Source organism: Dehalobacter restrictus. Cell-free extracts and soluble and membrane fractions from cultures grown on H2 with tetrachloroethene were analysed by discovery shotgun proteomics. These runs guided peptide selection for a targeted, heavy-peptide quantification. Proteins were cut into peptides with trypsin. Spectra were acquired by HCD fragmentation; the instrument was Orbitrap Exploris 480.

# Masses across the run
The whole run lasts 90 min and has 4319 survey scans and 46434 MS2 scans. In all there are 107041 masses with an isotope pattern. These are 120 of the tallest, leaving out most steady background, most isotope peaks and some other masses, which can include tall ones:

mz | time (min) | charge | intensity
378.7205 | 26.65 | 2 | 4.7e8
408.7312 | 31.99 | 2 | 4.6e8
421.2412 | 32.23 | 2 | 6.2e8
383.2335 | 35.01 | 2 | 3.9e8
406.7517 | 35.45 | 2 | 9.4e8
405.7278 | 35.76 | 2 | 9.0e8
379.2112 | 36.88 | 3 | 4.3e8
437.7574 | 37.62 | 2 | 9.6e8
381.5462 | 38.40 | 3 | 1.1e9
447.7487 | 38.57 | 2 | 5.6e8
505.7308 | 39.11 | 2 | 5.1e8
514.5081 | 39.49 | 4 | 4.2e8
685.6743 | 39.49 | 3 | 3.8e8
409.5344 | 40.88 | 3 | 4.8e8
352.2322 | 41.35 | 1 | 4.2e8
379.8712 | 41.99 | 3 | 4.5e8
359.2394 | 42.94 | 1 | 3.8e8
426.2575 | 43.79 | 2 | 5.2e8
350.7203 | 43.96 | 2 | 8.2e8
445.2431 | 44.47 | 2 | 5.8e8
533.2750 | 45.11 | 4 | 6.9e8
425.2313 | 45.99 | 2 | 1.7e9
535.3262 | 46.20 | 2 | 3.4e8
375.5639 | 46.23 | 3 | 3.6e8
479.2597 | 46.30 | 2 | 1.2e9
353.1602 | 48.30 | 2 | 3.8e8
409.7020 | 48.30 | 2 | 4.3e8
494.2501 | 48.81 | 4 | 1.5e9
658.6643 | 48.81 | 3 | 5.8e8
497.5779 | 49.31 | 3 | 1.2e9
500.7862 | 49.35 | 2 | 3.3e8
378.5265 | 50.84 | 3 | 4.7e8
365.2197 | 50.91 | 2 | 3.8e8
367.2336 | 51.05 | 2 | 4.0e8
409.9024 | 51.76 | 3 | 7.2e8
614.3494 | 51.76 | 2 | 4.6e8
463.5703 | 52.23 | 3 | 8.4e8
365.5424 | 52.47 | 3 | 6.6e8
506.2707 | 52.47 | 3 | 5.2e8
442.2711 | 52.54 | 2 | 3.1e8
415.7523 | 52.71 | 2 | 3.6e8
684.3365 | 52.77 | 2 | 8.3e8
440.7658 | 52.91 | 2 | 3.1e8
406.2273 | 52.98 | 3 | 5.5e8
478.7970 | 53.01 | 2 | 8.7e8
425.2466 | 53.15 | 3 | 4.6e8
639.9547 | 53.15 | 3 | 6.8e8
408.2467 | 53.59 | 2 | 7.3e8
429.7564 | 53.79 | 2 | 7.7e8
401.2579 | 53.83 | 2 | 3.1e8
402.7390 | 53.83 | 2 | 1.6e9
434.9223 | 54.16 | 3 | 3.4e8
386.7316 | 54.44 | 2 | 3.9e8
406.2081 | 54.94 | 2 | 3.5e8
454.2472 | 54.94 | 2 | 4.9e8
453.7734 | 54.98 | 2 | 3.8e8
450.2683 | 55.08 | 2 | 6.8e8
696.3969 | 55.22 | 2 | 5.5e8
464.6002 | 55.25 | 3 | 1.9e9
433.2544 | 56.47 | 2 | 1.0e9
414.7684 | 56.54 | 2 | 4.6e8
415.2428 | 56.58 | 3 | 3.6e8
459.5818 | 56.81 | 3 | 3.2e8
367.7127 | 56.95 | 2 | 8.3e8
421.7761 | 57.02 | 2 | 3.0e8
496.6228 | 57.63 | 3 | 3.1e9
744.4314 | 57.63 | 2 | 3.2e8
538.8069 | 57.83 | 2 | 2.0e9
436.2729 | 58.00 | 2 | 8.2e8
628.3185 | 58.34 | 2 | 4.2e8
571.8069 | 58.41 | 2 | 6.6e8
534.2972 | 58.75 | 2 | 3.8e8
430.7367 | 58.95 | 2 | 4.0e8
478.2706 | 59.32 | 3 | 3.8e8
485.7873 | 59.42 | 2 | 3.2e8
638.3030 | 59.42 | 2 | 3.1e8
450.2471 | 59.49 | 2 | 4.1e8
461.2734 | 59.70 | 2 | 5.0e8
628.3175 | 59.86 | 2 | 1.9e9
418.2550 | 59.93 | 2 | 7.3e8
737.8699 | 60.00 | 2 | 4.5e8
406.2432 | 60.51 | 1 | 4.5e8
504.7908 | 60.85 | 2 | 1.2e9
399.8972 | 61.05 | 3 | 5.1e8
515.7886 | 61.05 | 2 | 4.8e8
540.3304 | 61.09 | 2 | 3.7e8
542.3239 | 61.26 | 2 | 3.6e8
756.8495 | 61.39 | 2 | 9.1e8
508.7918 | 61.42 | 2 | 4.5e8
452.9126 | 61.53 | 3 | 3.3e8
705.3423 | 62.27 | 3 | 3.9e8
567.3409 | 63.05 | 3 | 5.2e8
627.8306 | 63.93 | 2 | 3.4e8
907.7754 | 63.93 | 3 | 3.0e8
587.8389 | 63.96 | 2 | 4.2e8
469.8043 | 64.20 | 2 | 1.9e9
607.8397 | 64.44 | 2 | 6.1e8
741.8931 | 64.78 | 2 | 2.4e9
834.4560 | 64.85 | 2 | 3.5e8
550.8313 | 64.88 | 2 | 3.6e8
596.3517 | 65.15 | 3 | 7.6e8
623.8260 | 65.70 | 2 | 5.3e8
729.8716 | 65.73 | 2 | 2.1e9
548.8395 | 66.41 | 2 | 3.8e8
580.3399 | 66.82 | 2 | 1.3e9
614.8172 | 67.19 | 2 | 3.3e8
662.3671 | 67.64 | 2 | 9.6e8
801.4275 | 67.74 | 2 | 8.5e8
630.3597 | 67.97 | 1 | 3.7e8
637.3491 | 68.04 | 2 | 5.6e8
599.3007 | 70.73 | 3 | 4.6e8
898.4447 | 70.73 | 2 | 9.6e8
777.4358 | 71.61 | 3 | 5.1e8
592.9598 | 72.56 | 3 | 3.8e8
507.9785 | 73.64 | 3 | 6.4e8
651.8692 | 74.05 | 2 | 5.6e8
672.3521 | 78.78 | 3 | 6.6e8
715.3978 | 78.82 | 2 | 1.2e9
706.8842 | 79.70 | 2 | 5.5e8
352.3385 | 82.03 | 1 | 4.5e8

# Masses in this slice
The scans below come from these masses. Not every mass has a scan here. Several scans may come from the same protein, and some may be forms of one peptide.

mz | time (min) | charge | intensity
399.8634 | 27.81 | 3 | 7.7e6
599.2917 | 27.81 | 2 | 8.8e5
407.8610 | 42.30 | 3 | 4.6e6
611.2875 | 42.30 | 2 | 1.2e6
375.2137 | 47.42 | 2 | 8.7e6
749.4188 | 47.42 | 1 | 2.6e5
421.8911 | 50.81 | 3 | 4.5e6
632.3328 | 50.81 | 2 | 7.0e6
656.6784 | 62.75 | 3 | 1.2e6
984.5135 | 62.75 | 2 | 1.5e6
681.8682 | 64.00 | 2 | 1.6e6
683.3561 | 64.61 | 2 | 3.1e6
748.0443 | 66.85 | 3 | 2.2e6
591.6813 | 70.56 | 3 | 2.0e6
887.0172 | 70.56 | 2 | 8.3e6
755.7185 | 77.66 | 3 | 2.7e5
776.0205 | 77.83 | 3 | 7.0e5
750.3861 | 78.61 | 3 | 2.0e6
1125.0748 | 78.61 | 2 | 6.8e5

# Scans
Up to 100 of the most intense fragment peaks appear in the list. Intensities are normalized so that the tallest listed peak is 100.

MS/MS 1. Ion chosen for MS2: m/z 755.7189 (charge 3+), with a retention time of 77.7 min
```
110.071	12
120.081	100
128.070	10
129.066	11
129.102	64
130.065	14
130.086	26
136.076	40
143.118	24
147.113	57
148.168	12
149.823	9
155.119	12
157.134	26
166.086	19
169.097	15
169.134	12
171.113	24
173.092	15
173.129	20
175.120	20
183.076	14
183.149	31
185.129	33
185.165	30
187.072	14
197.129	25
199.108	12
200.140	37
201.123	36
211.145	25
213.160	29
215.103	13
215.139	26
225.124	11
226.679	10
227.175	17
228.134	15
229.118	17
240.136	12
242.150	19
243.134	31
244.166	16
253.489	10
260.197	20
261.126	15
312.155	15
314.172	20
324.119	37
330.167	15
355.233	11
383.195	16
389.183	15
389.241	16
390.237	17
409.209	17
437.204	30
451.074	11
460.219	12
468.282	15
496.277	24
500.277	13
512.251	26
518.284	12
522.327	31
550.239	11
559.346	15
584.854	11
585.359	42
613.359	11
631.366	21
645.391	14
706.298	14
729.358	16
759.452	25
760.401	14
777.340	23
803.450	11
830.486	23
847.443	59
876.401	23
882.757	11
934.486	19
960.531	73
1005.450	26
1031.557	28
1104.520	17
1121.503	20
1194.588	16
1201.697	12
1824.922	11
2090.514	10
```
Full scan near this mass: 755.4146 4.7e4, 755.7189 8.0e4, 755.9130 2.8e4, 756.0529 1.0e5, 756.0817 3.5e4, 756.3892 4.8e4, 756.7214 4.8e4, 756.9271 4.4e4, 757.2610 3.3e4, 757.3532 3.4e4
Putative IDs:
1. M[Oxidation]LASSLGAQMDLALSELEELK 95%
Fragment ions:
- y1-H2O, 129.102
- y1-NH3, 130.086
- y1, 147.113
- b2-CH4SO, 197.129
- int LGA, 242.150
- y2, 260.197
- b2, 261.126
- int LSE-H2O, 312.155
- int LSE, 330.167
- y3, 389.241
- y4-H2O, 500.277
- y4, 518.284
- y5-H2O, 613.359
- y5, 631.366
- b8-H2O, 729.358
- y6, 760.401
- y7, 847.443
- y8, 960.531
- y9, 1031.557
- b11, 1121.503

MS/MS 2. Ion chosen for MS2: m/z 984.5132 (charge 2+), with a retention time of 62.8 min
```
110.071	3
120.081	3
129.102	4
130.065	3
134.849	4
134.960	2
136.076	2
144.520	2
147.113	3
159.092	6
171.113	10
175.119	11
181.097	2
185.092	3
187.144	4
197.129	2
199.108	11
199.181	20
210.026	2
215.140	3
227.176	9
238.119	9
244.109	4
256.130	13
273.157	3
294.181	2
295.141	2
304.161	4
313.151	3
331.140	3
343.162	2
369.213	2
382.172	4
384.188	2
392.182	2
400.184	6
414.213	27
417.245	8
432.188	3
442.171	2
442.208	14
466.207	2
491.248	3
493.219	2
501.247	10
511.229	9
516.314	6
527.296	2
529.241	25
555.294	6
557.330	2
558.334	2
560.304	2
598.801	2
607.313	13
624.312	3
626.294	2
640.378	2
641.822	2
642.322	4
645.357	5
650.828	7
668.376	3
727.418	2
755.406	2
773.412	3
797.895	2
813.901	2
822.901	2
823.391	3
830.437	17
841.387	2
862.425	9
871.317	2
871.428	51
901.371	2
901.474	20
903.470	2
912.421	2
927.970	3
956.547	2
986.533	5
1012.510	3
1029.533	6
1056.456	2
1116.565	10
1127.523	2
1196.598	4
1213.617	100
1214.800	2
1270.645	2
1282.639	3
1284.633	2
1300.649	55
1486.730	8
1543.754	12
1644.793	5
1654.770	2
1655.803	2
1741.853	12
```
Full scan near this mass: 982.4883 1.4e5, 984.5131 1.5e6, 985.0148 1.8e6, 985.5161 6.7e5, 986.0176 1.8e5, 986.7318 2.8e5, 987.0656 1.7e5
Putative IDs:
1. IIPTGWSPSQAGQEVLER 99%
Fragment ions:
- immonium W, 159.092
- int PT-CO, 171.113
- y1, 175.119
- int PT-H2O, 181.097
- int SP, 185.092
- int PT, 199.108
- a2, 199.181
- b2, 227.176
- int PTG-H2O, 238.119
- int GW, 244.109
- int PTG, 256.130
- int PSQ-H2O, 295.141
- y2, 304.161
- int PSQ, 313.151
- int GWS, 331.140
- int IPTG, 369.213
- int PSQA, 384.188
- int SPSQ, 400.184
- y3, 417.245
- int TGWS, 432.188
- int PTGW, 442.208
- y4, 516.314
- int PTGWS, 529.241
- y11-NH3(2+), 598.801
- y11(2+), 607.313
- int PTGWSP, 626.294
- a6, 640.378
- y12-H2O(2+), 641.822
- y5, 645.357
- y12(2+), 650.828
- b6, 668.376
- a7, 727.418
- b7, 755.406
- y6, 773.412
- y15-H2O(2+), 813.901
- y15(2+), 822.901
- y7, 830.437
- y16-H2O(2+), 862.425
- y16(2+), 871.428
- y8, 901.474
- y17(2+), 927.970
- y9-NH3, 1012.510
- y9, 1029.533
- y10, 1116.565
- y11-NH3, 1196.598
- y11, 1213.617
- y12-H2O, 1282.639
- y12, 1300.649
- y13, 1486.730
- y14, 1543.754
- y15, 1644.793
- y16, 1741.853

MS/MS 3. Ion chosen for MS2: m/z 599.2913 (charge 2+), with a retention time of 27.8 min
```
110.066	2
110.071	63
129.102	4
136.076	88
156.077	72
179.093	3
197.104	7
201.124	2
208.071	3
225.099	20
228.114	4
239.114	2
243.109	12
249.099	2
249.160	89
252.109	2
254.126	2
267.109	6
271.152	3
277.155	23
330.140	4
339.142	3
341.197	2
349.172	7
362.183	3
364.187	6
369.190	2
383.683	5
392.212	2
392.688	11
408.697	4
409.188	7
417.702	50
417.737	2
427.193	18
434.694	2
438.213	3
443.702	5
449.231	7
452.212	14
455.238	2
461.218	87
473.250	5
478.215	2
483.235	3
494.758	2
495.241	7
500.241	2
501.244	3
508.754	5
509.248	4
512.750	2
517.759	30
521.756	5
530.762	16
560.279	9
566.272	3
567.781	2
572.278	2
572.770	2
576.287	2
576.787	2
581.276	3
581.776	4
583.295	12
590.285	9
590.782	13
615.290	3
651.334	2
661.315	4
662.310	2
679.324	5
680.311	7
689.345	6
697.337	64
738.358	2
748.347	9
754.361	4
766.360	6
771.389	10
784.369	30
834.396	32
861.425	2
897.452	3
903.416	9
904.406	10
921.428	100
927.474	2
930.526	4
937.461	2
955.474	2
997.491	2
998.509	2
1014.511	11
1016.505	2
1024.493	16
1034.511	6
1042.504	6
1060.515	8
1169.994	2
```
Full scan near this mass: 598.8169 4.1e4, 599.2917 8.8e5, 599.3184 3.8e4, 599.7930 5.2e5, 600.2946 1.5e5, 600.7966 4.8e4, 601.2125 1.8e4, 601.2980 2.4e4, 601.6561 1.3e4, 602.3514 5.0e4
Putative IDs:
1. YLSHNRPSSH 99%
Fragment ions:
- immonium H, 110.071
- immonium Y, 136.076
- y1, 156.077
- int LS, 201.124
- y2-H2O, 225.099
- y2, 243.109
- a2, 249.160
- int HN, 252.109
- int NR, 271.152
- b2, 277.155
- y3, 330.140
- int SHN, 339.142
- y6(2+), 349.172
- b3, 364.187
- y7-H2O(2+), 408.697
- y7(2+), 417.702
- y4, 427.193
- y8-H2O(2+), 452.212
- int NRPS, 455.238
- y8(2+), 461.218
- a4, 473.250
- b4-H2O, 483.235
- int SHNR, 495.241
- b4, 501.244
- y9-H2O(2+), 508.754
- y9-NH3(2+), 509.248
- b9-H2O(2+), 512.750
- y9(2+), 517.759
- b9(2+), 521.756
- y5-NH3, 566.272
- y5, 583.295
- parent-H2O(2+), 590.285
- parent-NH3(2+), 590.782
- b5, 615.290
- y6-H2O, 679.324
- y6-NH3, 680.311
- y6, 697.337
- b6-NH3, 754.361
- b6, 771.389
- y7, 834.396
- y8-H2O, 903.416
- y8-NH3, 904.406
- y8, 921.428
- a8, 927.474
- b8-H2O, 937.461
- b8, 955.474
- a9, 1014.511
- y9-H2O, 1016.505
- b9-H2O, 1024.493
- y9, 1034.511
- b9, 1042.504

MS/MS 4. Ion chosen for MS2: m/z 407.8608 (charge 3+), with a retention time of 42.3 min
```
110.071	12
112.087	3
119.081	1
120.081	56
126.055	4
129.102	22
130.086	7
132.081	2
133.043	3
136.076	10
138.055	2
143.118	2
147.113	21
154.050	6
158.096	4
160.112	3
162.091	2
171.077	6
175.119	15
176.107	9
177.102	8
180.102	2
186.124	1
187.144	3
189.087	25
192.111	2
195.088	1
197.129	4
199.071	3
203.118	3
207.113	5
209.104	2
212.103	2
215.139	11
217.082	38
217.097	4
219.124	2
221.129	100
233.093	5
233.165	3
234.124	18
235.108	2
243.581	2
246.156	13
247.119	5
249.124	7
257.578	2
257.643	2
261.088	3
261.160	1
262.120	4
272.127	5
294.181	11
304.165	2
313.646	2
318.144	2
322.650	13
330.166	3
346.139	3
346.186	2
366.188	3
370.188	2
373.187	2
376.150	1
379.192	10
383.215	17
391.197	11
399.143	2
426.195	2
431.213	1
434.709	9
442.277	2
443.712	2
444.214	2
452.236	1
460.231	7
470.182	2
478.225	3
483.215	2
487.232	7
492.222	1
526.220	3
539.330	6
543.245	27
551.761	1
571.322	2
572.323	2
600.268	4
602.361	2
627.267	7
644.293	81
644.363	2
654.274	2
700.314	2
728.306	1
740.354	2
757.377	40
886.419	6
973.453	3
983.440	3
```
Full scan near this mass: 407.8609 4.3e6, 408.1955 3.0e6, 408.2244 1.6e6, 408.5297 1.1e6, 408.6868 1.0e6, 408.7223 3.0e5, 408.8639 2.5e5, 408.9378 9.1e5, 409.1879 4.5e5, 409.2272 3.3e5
Putative IDs:
1. TFSEITC[Carbamidomethyl]HAR 99%
Fragment ions:
- immonium H, 110.071
- immonium R-NH3, 112.087
- immonium F, 120.081
- immonium C(cam), 133.043
- y1, 175.119
- int IT-CO, 187.144
- int SE-CO, 189.087
- y3(2+), 192.111
- int IT-H2O, 197.129
- int SE-H2O, 199.071
- int FS-CO, 207.113
- int HA, 209.104
- int IT, 215.139
- int SE, 217.082
- int FS-H2O, 217.097
- a2, 221.129
- int FS, 235.108
- y2, 246.156
- b2, 249.124
- y4(2+), 272.127
- y5-H2O(2+), 313.646
- b3-H2O, 318.144
- y5(2+), 322.650
- int SEI, 330.166
- y3-NH3, 366.188
- y6-H2O(2+), 370.188
- y6(2+), 379.192
- y3, 383.215
- int TC[Carbamidomethyl]H, 399.143
- int SEIT, 431.213
- y7-H2O(2+), 434.709
- y7(2+), 443.712
- int TC[Carbamidomethyl]HA, 470.182
- y8-H2O(2+), 478.225
- y8(2+), 487.232
- y4-NH3, 526.220
- y4, 543.245
- y9-H2O(2+), 551.761
- y5-NH3, 627.267
- y5, 644.293
- y6-NH3, 740.354
- y6, 757.377
- y7, 886.419
- y8, 973.453

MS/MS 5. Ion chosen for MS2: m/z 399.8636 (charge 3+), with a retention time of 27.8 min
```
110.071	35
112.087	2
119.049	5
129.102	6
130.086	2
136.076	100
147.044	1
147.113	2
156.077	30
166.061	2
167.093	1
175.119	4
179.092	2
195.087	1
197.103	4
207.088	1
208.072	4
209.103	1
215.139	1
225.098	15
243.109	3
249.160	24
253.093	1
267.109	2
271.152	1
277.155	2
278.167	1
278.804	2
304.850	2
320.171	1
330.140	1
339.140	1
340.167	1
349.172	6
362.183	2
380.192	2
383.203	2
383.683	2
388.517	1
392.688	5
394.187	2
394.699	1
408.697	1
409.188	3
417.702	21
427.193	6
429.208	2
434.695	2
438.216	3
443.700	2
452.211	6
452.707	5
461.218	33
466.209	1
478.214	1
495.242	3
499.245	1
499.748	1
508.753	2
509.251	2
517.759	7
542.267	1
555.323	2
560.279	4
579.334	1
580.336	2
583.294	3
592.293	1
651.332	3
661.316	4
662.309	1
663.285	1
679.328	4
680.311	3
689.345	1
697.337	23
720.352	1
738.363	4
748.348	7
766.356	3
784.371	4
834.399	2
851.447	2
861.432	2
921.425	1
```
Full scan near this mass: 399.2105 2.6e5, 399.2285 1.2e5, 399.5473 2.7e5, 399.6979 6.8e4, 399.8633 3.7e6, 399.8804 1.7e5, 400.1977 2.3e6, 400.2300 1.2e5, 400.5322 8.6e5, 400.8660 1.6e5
The same neutral mass as scan 3, at another charge and at about the same time. The peaks in common include that scan's y5, y6, y6(2+), y7, y7(2+), y8, y8(2+) and y9(2+).
Putative IDs:
1. YLSHNRPSSH 99%
Fragment ions:
- immonium H, 110.071
- immonium R-NH3, 112.087
- immonium Y, 136.076
- y1, 156.077
- y2-H2O, 225.098
- y2, 243.109
- a2, 249.160
- int NR, 271.152
- b2, 277.155
- y7(3+), 278.804
- y3, 330.140
- int SHN, 339.140
- y6-H2O(2+), 340.167
- y6(2+), 349.172
- parent-NH3(3+), 394.187
- y7-H2O(2+), 408.697
- y7(2+), 417.702
- y4, 427.193
- y8-H2O(2+), 452.211
- y8-NH3(2+), 452.707
- y8(2+), 461.218
- int SHNR, 495.242
- y9-H2O(2+), 508.753
- y9-NH3(2+), 509.251
- y9(2+), 517.759
- y5, 583.294
- y6-H2O, 679.328
- y6-NH3, 680.311
- y6, 697.337
- y7, 834.399
- y8, 921.425

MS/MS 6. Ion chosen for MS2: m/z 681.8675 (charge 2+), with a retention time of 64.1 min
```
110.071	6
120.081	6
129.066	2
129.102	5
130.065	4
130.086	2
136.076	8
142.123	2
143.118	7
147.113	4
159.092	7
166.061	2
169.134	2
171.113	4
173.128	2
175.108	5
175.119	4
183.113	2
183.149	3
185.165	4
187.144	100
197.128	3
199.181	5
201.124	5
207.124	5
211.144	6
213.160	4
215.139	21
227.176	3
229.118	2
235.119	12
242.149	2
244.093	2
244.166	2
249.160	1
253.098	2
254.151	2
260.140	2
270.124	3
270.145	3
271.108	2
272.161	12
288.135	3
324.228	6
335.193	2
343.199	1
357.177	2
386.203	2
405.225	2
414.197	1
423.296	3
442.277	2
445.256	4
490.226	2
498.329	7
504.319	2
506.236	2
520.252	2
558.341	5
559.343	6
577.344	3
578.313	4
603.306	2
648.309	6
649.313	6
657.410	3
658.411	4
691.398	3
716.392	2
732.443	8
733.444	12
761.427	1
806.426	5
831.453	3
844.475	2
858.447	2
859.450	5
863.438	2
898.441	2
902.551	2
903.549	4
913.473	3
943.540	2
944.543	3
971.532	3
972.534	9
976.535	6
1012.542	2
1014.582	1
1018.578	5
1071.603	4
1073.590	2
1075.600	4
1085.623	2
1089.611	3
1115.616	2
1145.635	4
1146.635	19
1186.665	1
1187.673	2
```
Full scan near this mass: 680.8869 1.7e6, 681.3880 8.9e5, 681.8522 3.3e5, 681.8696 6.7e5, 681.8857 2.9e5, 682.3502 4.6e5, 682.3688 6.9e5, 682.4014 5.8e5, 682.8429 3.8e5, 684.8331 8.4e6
Putative IDs:
1. WTVGIDIGSVSTK 90%
Fragment ions:
- y1-H2O, 129.102
- y1-NH3, 130.086
- y1, 147.113
- immonium W, 159.092
- a2, 260.140
- b2-H2O, 270.124
- b2, 288.135
- y3, 335.193
- y6, 578.313
- y7, 691.398
- y8, 806.426
- y10, 976.535
- y11, 1075.600

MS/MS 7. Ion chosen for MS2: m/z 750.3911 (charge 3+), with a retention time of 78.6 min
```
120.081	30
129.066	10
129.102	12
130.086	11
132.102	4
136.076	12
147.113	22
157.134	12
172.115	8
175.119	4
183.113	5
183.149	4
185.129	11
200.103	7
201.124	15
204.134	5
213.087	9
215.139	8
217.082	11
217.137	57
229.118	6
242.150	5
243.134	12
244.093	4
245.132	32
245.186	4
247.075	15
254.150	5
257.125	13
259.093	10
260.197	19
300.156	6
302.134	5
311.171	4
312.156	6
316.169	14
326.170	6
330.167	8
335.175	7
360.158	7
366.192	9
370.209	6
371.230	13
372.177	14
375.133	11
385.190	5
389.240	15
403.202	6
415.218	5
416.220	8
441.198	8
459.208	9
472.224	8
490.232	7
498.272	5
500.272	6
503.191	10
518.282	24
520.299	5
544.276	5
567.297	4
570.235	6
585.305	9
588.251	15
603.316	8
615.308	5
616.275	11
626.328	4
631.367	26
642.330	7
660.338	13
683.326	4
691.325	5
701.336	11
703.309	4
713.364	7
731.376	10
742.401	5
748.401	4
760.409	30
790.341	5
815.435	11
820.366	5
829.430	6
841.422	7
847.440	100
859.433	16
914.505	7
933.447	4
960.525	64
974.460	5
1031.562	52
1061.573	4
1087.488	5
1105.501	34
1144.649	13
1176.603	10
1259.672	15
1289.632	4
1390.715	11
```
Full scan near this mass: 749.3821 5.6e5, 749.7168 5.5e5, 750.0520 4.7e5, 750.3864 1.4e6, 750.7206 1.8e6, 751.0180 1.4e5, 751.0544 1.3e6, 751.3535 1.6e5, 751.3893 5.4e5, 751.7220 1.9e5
Relative to scan 1, the neutral mass is about 15.98 Da lighter. Shared peaks include that scan's y2, y3, y4, y5, y6, y7, y8 and y9. Moved by the same mass: scan 1's b11 to 1105.501.
Putative IDs:
1. MLASSLGAQMDLALSELEELK 90%
Fragment ions:
- int GA, 129.066
- y1-H2O, 129.102
- y1-NH3, 130.086
- y1, 147.113
- int LA-CO, 157.134
- int SL-H2O, 183.113
- int LA, 185.129
- int AQ, 200.103
- int SL, 201.124
- int EL-CO, 215.139
- int SE, 217.082
- a2, 217.137
- int DL, 229.118
- int LGA, 242.150
- int EL, 243.134
- b2, 245.132
- int MD, 247.075
- int GAQ, 257.125
- int EE, 259.093
- y2, 260.197
- int DLA, 300.156
- int LSE-H2O, 312.156
- b3, 316.169
- int LSE, 330.167
- int MDL, 360.158
- int LGAQ, 370.209
- y3-H2O, 371.230
- int ELE, 372.177
- int QMD, 375.133
- b4-H2O, 385.190
- y3, 389.240
- b4, 403.202
- y7-H2O(2+), 415.218
- int SELE, 459.208
- b5-H2O, 472.224
- b5, 490.232
- y4-H2O, 500.272
- y4, 518.282
- b6-H2O, 585.305
- b6, 603.316
- y5, 631.367
- b7-H2O, 642.330
- b7, 660.338
- b8-H2O, 713.364
- b8, 731.376
- y6-H2O, 742.401
- y6, 760.409
- y7-H2O, 829.430
- b9-H2O, 841.422
- y7, 847.440
- b9, 859.433
- y8, 960.525
- y9, 1031.562
- b11-H2O, 1087.488
- b11, 1105.501
- y10, 1144.649
- y11, 1259.672
- b13, 1289.632
- y12, 1390.715

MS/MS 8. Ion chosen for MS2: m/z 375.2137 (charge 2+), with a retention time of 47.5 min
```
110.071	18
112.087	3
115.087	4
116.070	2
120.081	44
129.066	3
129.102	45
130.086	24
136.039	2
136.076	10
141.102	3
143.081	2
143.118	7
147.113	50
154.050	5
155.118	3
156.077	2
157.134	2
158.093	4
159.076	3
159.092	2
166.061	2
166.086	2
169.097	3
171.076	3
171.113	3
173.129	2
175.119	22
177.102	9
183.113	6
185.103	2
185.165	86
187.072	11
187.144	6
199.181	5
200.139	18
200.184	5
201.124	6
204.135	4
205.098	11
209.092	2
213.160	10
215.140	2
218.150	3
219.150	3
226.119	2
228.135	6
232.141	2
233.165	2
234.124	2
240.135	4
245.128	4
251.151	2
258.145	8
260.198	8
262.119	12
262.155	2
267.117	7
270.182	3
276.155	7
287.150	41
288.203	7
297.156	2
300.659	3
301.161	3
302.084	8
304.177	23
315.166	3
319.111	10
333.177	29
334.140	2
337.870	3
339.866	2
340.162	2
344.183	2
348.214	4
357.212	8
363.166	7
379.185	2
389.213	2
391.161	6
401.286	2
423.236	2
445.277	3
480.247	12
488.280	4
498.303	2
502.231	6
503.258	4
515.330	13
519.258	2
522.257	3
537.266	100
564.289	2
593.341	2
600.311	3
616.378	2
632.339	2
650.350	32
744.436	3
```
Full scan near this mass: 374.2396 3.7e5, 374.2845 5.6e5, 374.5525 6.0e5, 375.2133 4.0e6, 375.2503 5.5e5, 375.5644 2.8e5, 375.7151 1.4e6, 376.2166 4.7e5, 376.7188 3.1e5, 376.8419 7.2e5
Putative IDs:
1. VIGFGEK 99%
Fragment ions:
- immonium F, 120.081
- y1-H2O, 129.102
- y1-NH3, 130.086
- int IG-CO, 143.118
- y1, 147.113
- int GE-CO, 159.076
- int IG, 171.113
- int GF-CO, 177.102
- a2, 185.165
- int GE, 187.072
- int GF, 205.098
- b2, 213.160
- y2-H2O, 258.145
- int GFG, 262.119
- b3, 270.182
- y2, 276.155
- y3-H2O, 315.166
- y3, 333.177
- int FGE, 334.140
- int GFGE, 391.161
- y4, 480.247
- y5-H2O, 519.258
- y5, 537.266
- y6-H2O, 632.339
- y6, 650.350

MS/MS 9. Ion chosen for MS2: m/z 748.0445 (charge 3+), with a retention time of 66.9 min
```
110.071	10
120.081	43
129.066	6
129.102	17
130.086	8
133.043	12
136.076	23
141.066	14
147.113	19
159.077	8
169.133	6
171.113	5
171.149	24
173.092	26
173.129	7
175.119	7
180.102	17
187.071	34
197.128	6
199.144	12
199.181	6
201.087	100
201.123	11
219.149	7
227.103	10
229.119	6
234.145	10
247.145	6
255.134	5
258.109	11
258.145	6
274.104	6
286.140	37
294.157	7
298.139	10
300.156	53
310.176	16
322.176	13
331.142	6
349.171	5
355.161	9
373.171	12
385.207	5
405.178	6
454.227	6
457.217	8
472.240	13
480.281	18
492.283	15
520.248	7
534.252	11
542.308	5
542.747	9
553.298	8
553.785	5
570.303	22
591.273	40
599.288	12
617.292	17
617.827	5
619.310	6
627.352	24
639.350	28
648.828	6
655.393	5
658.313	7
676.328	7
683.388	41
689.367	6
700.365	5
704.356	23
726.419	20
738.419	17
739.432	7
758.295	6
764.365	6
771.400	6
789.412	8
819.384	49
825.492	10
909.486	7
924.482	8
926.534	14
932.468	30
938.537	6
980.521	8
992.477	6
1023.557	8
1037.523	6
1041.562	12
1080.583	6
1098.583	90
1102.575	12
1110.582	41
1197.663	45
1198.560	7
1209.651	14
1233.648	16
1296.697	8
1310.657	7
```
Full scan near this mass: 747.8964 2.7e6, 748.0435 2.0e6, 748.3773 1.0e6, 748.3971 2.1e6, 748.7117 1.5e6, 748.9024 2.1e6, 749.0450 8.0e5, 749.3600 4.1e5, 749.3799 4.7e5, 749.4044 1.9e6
Putative IDs:
1. GVHYLLPEAC[Carbamidomethyl]GLIDIGGQDSK 99%
Fragment ions:
- immonium H, 110.071
- a2, 129.102
- y1-NH3, 130.086
- immonium C(cam), 133.043
- immonium Y, 136.076
- y1, 147.113
- y2, 234.145
- int DIG, 286.140
- b3, 294.157
- int PEA, 298.139
- int C[Carbamidomethyl]GL, 331.142
- y3, 349.171
- b4, 457.217
- y5, 534.252
- a5, 542.308
- b5, 570.303
- y6, 591.273
- b11(2+), 599.288
- a6, 655.393
- y13-H2O(2+), 658.313
- b6, 683.388
- y7, 704.356
- y8, 819.384
- b8, 909.486
- y9, 932.468
- b9, 980.521
- y11, 1102.575
- b12, 1310.657

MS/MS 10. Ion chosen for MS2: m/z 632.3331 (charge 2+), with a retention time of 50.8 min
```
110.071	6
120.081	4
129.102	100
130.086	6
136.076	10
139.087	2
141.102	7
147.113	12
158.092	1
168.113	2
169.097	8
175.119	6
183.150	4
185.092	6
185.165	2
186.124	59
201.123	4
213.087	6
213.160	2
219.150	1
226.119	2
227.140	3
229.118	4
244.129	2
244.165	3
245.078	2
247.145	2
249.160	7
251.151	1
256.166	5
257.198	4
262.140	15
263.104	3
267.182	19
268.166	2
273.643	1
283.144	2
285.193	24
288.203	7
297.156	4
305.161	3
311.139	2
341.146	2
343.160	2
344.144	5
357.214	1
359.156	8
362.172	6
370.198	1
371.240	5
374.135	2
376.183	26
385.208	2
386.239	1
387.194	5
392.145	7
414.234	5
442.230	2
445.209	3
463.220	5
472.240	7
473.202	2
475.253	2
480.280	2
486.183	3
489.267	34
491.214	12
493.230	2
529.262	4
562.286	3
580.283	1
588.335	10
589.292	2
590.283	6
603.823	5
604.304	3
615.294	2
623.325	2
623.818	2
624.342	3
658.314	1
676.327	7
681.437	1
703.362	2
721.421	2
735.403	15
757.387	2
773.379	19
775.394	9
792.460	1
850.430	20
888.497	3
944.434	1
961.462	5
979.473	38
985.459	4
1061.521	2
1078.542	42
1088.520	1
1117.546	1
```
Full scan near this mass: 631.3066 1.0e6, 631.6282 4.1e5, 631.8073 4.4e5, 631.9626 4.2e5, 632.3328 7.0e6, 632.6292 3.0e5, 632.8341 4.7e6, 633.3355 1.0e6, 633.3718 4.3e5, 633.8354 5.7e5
Putative IDs:
1. GKVEDFVLNDK 99%
Fragment ions:
- immonium F, 120.081
- y1-H2O, 129.102
- y1-NH3, 130.086
- y1, 147.113
- b2-H2O, 168.113
- b2-NH3, 169.097
- int VL-CO, 185.165
- b2, 186.124
- int VE-CO, 201.123
- int VL, 213.160
- int FV-CO, 219.150
- int VE, 229.118
- y2-H2O, 244.129
- int ED, 245.078
- int FV, 247.145
- a3, 257.198
- y2, 262.140
- int DF, 263.104
- b3-H2O, 267.182
- b3-NH3, 268.166
- b3, 285.193
- int LND, 343.160
- int VED, 344.144
- int KVE, 357.214
- y3-NH3, 359.156
- int DFV, 362.172
- int EDF-H2O, 374.135
- y3, 376.183
- a4, 386.239
- int EDF, 392.145
- b4, 414.234
- int VLND, 442.230
- y4-NH3, 472.240
- int DFVL, 475.253
- y4, 489.267
- int VEDF, 491.214
- b5, 529.262
- y5, 588.335
- y10(2+), 603.823
- parent-H2O(2+), 623.325
- parent-NH3(2+), 623.818
- b6-H2O, 658.314
- b6, 676.327
- y6, 735.403
- b7-H2O, 757.387
- b7, 775.394
- y7, 850.430
- y8-H2O, 961.462
- y8, 979.473
- y9-NH3, 1061.521
- y9, 1078.542
- b10, 1117.546

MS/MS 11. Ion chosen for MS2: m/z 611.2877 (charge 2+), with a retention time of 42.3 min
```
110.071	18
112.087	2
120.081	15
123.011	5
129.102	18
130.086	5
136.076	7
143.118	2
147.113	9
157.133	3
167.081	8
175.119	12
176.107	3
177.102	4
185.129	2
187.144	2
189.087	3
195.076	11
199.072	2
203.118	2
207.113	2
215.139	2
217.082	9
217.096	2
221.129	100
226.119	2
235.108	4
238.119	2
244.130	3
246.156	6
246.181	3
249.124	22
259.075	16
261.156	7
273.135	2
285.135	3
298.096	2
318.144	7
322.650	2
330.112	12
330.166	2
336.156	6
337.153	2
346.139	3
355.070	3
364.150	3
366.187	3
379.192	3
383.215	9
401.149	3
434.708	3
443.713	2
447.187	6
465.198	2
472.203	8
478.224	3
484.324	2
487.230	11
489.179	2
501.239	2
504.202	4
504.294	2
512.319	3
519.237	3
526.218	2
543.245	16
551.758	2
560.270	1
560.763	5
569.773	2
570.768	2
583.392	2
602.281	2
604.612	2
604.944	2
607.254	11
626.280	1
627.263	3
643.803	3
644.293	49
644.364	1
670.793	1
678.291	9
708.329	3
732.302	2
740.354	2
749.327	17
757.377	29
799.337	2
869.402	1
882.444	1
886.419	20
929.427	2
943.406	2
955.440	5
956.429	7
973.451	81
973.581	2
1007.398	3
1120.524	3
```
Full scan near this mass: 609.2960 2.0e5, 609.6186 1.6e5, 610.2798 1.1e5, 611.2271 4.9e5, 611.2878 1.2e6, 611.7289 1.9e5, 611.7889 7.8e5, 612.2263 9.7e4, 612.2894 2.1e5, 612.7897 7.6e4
Same neutral mass as scan 4, in a different charge state and at about the same time. The peaks in common include scan 4's y5, y5(2+), y6, y6(2+), y7, y7(2+), y8 and y8(2+).
Putative IDs:
1. TFSEITC[Carbamidomethyl]HAR 99%
Fragment ions:
- immonium H, 110.071
- immonium R-NH3, 112.087
- immonium F, 120.081
- y1, 175.119
- int IT-CO, 187.144
- int SE-CO, 189.087
- int SE-H2O, 199.072
- int FS-CO, 207.113
- int IT, 215.139
- int SE, 217.082
- int FS-H2O, 217.096
- a2, 221.129
- int FS, 235.108
- y2, 246.156
- b2, 249.124
- int C[Carbamidomethyl]H, 298.096
- b3-H2O, 318.144
- y5(2+), 322.650
- int SEI, 330.166
- b3, 336.156
- int FSE-H2O, 346.139
- int FSE, 364.150
- y3-NH3, 366.187
- y6(2+), 379.192
- y3, 383.215
- y7-H2O(2+), 434.708
- y7(2+), 443.713
- b4-H2O, 447.187
- b4, 465.198
- y8-H2O(2+), 478.224
- y8(2+), 487.230
- y4-NH3, 526.218
- y4, 543.245
- y9-H2O(2+), 551.758
- b5-H2O, 560.270
- y9(2+), 560.763
- parent-H2O(2+), 602.281
- y5-H2O, 626.280
- y5-NH3, 627.263
- y5, 644.293
- y6-NH3, 740.354
- y6, 757.377
- y7, 886.419
- y8-H2O, 955.440
- y8-NH3, 956.429
- y8, 973.451
- y9, 1120.524

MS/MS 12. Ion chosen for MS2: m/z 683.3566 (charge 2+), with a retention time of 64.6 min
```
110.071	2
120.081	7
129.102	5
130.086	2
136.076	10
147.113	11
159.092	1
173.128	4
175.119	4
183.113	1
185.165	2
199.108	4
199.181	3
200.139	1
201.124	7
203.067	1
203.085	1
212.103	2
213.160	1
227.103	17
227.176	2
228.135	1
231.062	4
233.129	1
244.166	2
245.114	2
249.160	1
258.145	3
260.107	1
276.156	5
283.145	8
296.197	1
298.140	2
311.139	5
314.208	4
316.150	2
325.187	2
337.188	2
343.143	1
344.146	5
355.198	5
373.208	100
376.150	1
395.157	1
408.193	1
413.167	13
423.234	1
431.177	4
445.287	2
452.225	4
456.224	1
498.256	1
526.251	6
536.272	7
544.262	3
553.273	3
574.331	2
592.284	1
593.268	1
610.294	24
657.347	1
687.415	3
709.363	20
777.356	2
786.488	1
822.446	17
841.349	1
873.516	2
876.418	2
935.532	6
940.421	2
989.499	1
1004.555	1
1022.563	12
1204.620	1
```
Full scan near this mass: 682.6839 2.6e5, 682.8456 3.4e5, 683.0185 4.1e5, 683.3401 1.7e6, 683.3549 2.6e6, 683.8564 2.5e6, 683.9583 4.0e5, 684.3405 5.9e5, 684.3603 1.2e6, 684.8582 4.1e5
Putative IDs:
1. DDISLLVGTGYGR 99%
Fragment ions:
- immonium Y, 136.076
- y1, 175.119
- a2, 203.067
- b2, 231.062
- int VGT, 258.145
- int ISL-H2O, 296.197
- int ISL, 314.208
- a3, 316.150
- b3, 344.146
- b4-H2O, 413.167
- b4, 431.177
- y4, 452.225
- b5-H2O, 526.251
- b5, 544.262
- y5, 553.273
- y6-H2O, 592.284
- y6-NH3, 593.268
- y6, 610.294
- b6, 657.347
- y7, 709.363
- y8, 822.446
- y9, 935.532
- y10-H2O, 1004.555
- y10, 1022.563

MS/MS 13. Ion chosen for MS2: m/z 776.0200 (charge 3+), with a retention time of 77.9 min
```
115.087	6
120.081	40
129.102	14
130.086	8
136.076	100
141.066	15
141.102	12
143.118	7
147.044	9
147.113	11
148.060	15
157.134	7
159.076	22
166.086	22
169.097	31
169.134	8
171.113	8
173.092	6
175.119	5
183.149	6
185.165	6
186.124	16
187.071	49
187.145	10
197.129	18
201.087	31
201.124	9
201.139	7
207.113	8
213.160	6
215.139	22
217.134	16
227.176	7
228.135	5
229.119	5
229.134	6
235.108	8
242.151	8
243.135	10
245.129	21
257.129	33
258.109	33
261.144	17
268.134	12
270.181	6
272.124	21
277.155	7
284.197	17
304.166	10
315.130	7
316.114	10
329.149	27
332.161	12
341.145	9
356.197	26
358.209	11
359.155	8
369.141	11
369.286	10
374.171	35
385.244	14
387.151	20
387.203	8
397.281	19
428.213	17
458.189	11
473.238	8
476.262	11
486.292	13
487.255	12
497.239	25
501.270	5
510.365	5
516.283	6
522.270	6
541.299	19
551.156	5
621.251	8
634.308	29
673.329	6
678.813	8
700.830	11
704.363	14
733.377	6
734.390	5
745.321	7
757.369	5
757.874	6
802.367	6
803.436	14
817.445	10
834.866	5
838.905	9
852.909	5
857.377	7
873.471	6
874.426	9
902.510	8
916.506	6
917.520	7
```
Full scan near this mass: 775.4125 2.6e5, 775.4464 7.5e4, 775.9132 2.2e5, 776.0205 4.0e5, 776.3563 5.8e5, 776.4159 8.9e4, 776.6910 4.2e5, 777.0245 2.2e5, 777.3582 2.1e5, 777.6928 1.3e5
Putative IDs: no confident match

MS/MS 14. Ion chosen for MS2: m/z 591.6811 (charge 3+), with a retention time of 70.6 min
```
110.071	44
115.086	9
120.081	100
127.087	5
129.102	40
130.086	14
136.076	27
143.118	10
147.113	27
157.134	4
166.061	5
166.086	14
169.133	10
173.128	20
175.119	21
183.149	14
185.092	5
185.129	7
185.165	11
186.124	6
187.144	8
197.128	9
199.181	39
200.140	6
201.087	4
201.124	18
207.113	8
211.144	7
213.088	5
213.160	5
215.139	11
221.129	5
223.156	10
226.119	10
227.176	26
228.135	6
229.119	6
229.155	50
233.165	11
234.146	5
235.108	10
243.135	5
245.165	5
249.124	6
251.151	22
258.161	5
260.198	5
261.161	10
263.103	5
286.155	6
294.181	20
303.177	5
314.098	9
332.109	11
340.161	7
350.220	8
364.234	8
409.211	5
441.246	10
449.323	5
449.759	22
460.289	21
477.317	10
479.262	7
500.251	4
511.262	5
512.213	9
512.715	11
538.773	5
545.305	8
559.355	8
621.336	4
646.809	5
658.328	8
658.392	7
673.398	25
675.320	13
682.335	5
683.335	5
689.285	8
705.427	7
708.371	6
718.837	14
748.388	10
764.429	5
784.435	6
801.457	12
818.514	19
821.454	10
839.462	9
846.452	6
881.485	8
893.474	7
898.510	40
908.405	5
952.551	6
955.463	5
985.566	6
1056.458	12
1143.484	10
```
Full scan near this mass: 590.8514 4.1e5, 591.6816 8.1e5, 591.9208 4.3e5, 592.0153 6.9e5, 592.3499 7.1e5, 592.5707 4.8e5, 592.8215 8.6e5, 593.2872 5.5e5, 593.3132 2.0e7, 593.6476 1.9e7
Putative IDs:
1. IILTFSSLPQNVTIAR 90%
Fragment ions:
- immonium F, 120.081
- y1, 175.119
- a2, 199.181
- b2, 227.176
- int PQN, 340.161
- y8-NH3(2+), 441.246
- y8(2+), 449.759
- y4, 460.289
- y5, 559.355
- y6, 673.398
- y7-NH3, 784.435
- y7, 801.457
- y8-NH3, 881.485
- y8, 898.510
Further peaks fit a co-eluting peptide: LLLHILDISGSEGRDPLEDFK [z=4] - y1 147.113, y2 294.181, y3 409.211, b4 477.317, y6 748.388, b7 818.514

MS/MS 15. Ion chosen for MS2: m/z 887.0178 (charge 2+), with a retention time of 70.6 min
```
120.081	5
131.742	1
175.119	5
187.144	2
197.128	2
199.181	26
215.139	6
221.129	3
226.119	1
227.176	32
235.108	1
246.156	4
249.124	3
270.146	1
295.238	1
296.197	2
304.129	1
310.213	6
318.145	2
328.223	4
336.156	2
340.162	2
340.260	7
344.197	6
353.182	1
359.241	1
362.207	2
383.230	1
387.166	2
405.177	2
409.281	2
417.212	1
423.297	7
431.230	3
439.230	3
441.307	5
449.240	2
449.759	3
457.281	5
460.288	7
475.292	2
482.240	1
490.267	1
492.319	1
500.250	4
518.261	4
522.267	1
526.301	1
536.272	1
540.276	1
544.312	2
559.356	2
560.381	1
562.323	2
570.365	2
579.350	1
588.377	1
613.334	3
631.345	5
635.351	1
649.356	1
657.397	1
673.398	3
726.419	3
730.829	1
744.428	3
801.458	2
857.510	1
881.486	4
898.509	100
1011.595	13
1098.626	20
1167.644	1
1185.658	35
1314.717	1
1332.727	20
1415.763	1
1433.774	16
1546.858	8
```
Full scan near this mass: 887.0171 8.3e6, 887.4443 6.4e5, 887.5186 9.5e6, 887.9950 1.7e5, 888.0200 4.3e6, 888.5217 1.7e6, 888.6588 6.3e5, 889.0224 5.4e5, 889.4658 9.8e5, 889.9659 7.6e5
Same neutral mass as scan 14, in a different charge state and at about the same time. Recurring here: that scan's b2, y1, y4, y5, y6, y7, y8 and y8(2+).
Putative IDs:
1. IILTFSSLPQNVTIAR 99%
Fragment ions:
- immonium F, 120.081
- y1, 175.119
- int LT-CO, 187.144
- int LT-H2O, 197.128
- a2, 199.181
- int LT, 215.139
- int TF-CO, 221.129
- int PQ, 226.119
- b2, 227.176
- int FS, 235.108
- y2, 246.156
- int TF, 249.124
- int ILT-H2O, 310.213
- int TFS-H2O, 318.145
- int ILT, 328.223
- int TFS, 336.156
- int PQN, 340.162
- b3, 340.260
- int LTF-H2O, 344.197
- y3, 359.241
- int LTF, 362.207
- b4-H2O, 423.297
- int PQNV, 439.230
- b4, 441.307
- int LTFS, 449.240
- y8(2+), 449.759
- y4, 460.288
- int ILTF, 475.292
- int PQNVT, 540.276
- y5, 559.356
- a5, 560.381
- b5-H2O, 570.365
- b5, 588.377
- b6-H2O, 657.397
- y6, 673.398
- b7-H2O, 744.428
- y7, 801.458
- b8-H2O, 857.510
- y8-NH3, 881.486
- y8, 898.509
- y9, 1011.595
- y10, 1098.626
- y11-H2O, 1167.644
- y11, 1185.658
- y12-H2O, 1314.717
- y12, 1332.727
- y13-H2O, 1415.763
- y13, 1433.774
- y14, 1546.858

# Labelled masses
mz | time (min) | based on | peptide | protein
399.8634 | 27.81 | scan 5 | YLSHNRPSSH | spoIIAB
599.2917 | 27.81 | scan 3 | YLSHNRPSSH | spoIIAB
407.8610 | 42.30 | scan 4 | TFSEITC[Carbamidomethyl]HAR | 2-hydroxyglutaryl-CoA dehydratase (A0A857DL19)
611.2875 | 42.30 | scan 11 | TFSEITC[Carbamidomethyl]HAR | 2-hydroxyglutaryl-CoA dehydratase (A0A857DL19)
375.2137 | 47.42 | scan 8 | VIGFGEK | 2-hydroxyglutaryl-CoA dehydratase (A0A857DL19)
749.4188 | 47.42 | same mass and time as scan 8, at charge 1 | VIGFGEK | 2-hydroxyglutaryl-CoA dehydratase (A0A857DL19)
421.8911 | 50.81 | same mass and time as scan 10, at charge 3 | GKVEDFVLNDK | 2-hydroxyglutaryl-CoA dehydratase (A0A857DL19)
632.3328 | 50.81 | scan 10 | GKVEDFVLNDK | 2-hydroxyglutaryl-CoA dehydratase (A0A857DL19)
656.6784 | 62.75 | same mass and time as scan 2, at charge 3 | IIPTGWSPSQAGQEVLER | 2-hydroxyglutaryl-CoA dehydratase (A0A857DL19)
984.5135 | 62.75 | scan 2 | IIPTGWSPSQAGQEVLER | 2-hydroxyglutaryl-CoA dehydratase (A0A857DL19)
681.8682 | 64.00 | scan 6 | WTVGIDIGSVSTK | 2-hydroxyglutaryl-CoA dehydratase (A0A857DL19)
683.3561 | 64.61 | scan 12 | DDISLLVGTGYGR | 2-hydroxyglutaryl-CoA dehydratase (A0A857DL19)
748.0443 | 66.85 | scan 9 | GVHYLLPEAC[Carbamidomethyl]GLIDIGGQDSK | 2-hydroxyglutaryl-CoA dehydratase (A0A857DL19)
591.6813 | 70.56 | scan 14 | IILTFSSLPQNVTIAR | spoIIAB
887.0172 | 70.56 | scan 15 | IILTFSSLPQNVTIAR | spoIIAB
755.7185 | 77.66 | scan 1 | M[Oxidation]LASSLGAQMDLALSELEELK | spoIIAB
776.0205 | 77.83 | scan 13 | no label | -
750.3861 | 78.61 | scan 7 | MLASSLGAQMDLALSELEELK | spoIIAB
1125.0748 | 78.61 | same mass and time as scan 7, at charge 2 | MLASSLGAQMDLALSELEELK | spoIIAB

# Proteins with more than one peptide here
- Scans 1, 3, 5, 7, 14 and 15: 3 peptides of Anti-sigma F factor (spoIIAB, A0A857DI73). These scans cover residues 6-42 and 136-145 of its 145 residues.
- Scans 2, 4, 6, 8, 9, 10, 11 and 12: 7 peptides of 2-hydroxyglutaryl-CoA dehydratase (GQ588_12620, A0A857DL19). These scans cover residues 3-15, 28-45, 55-67 and 76-124 of its 254 residues.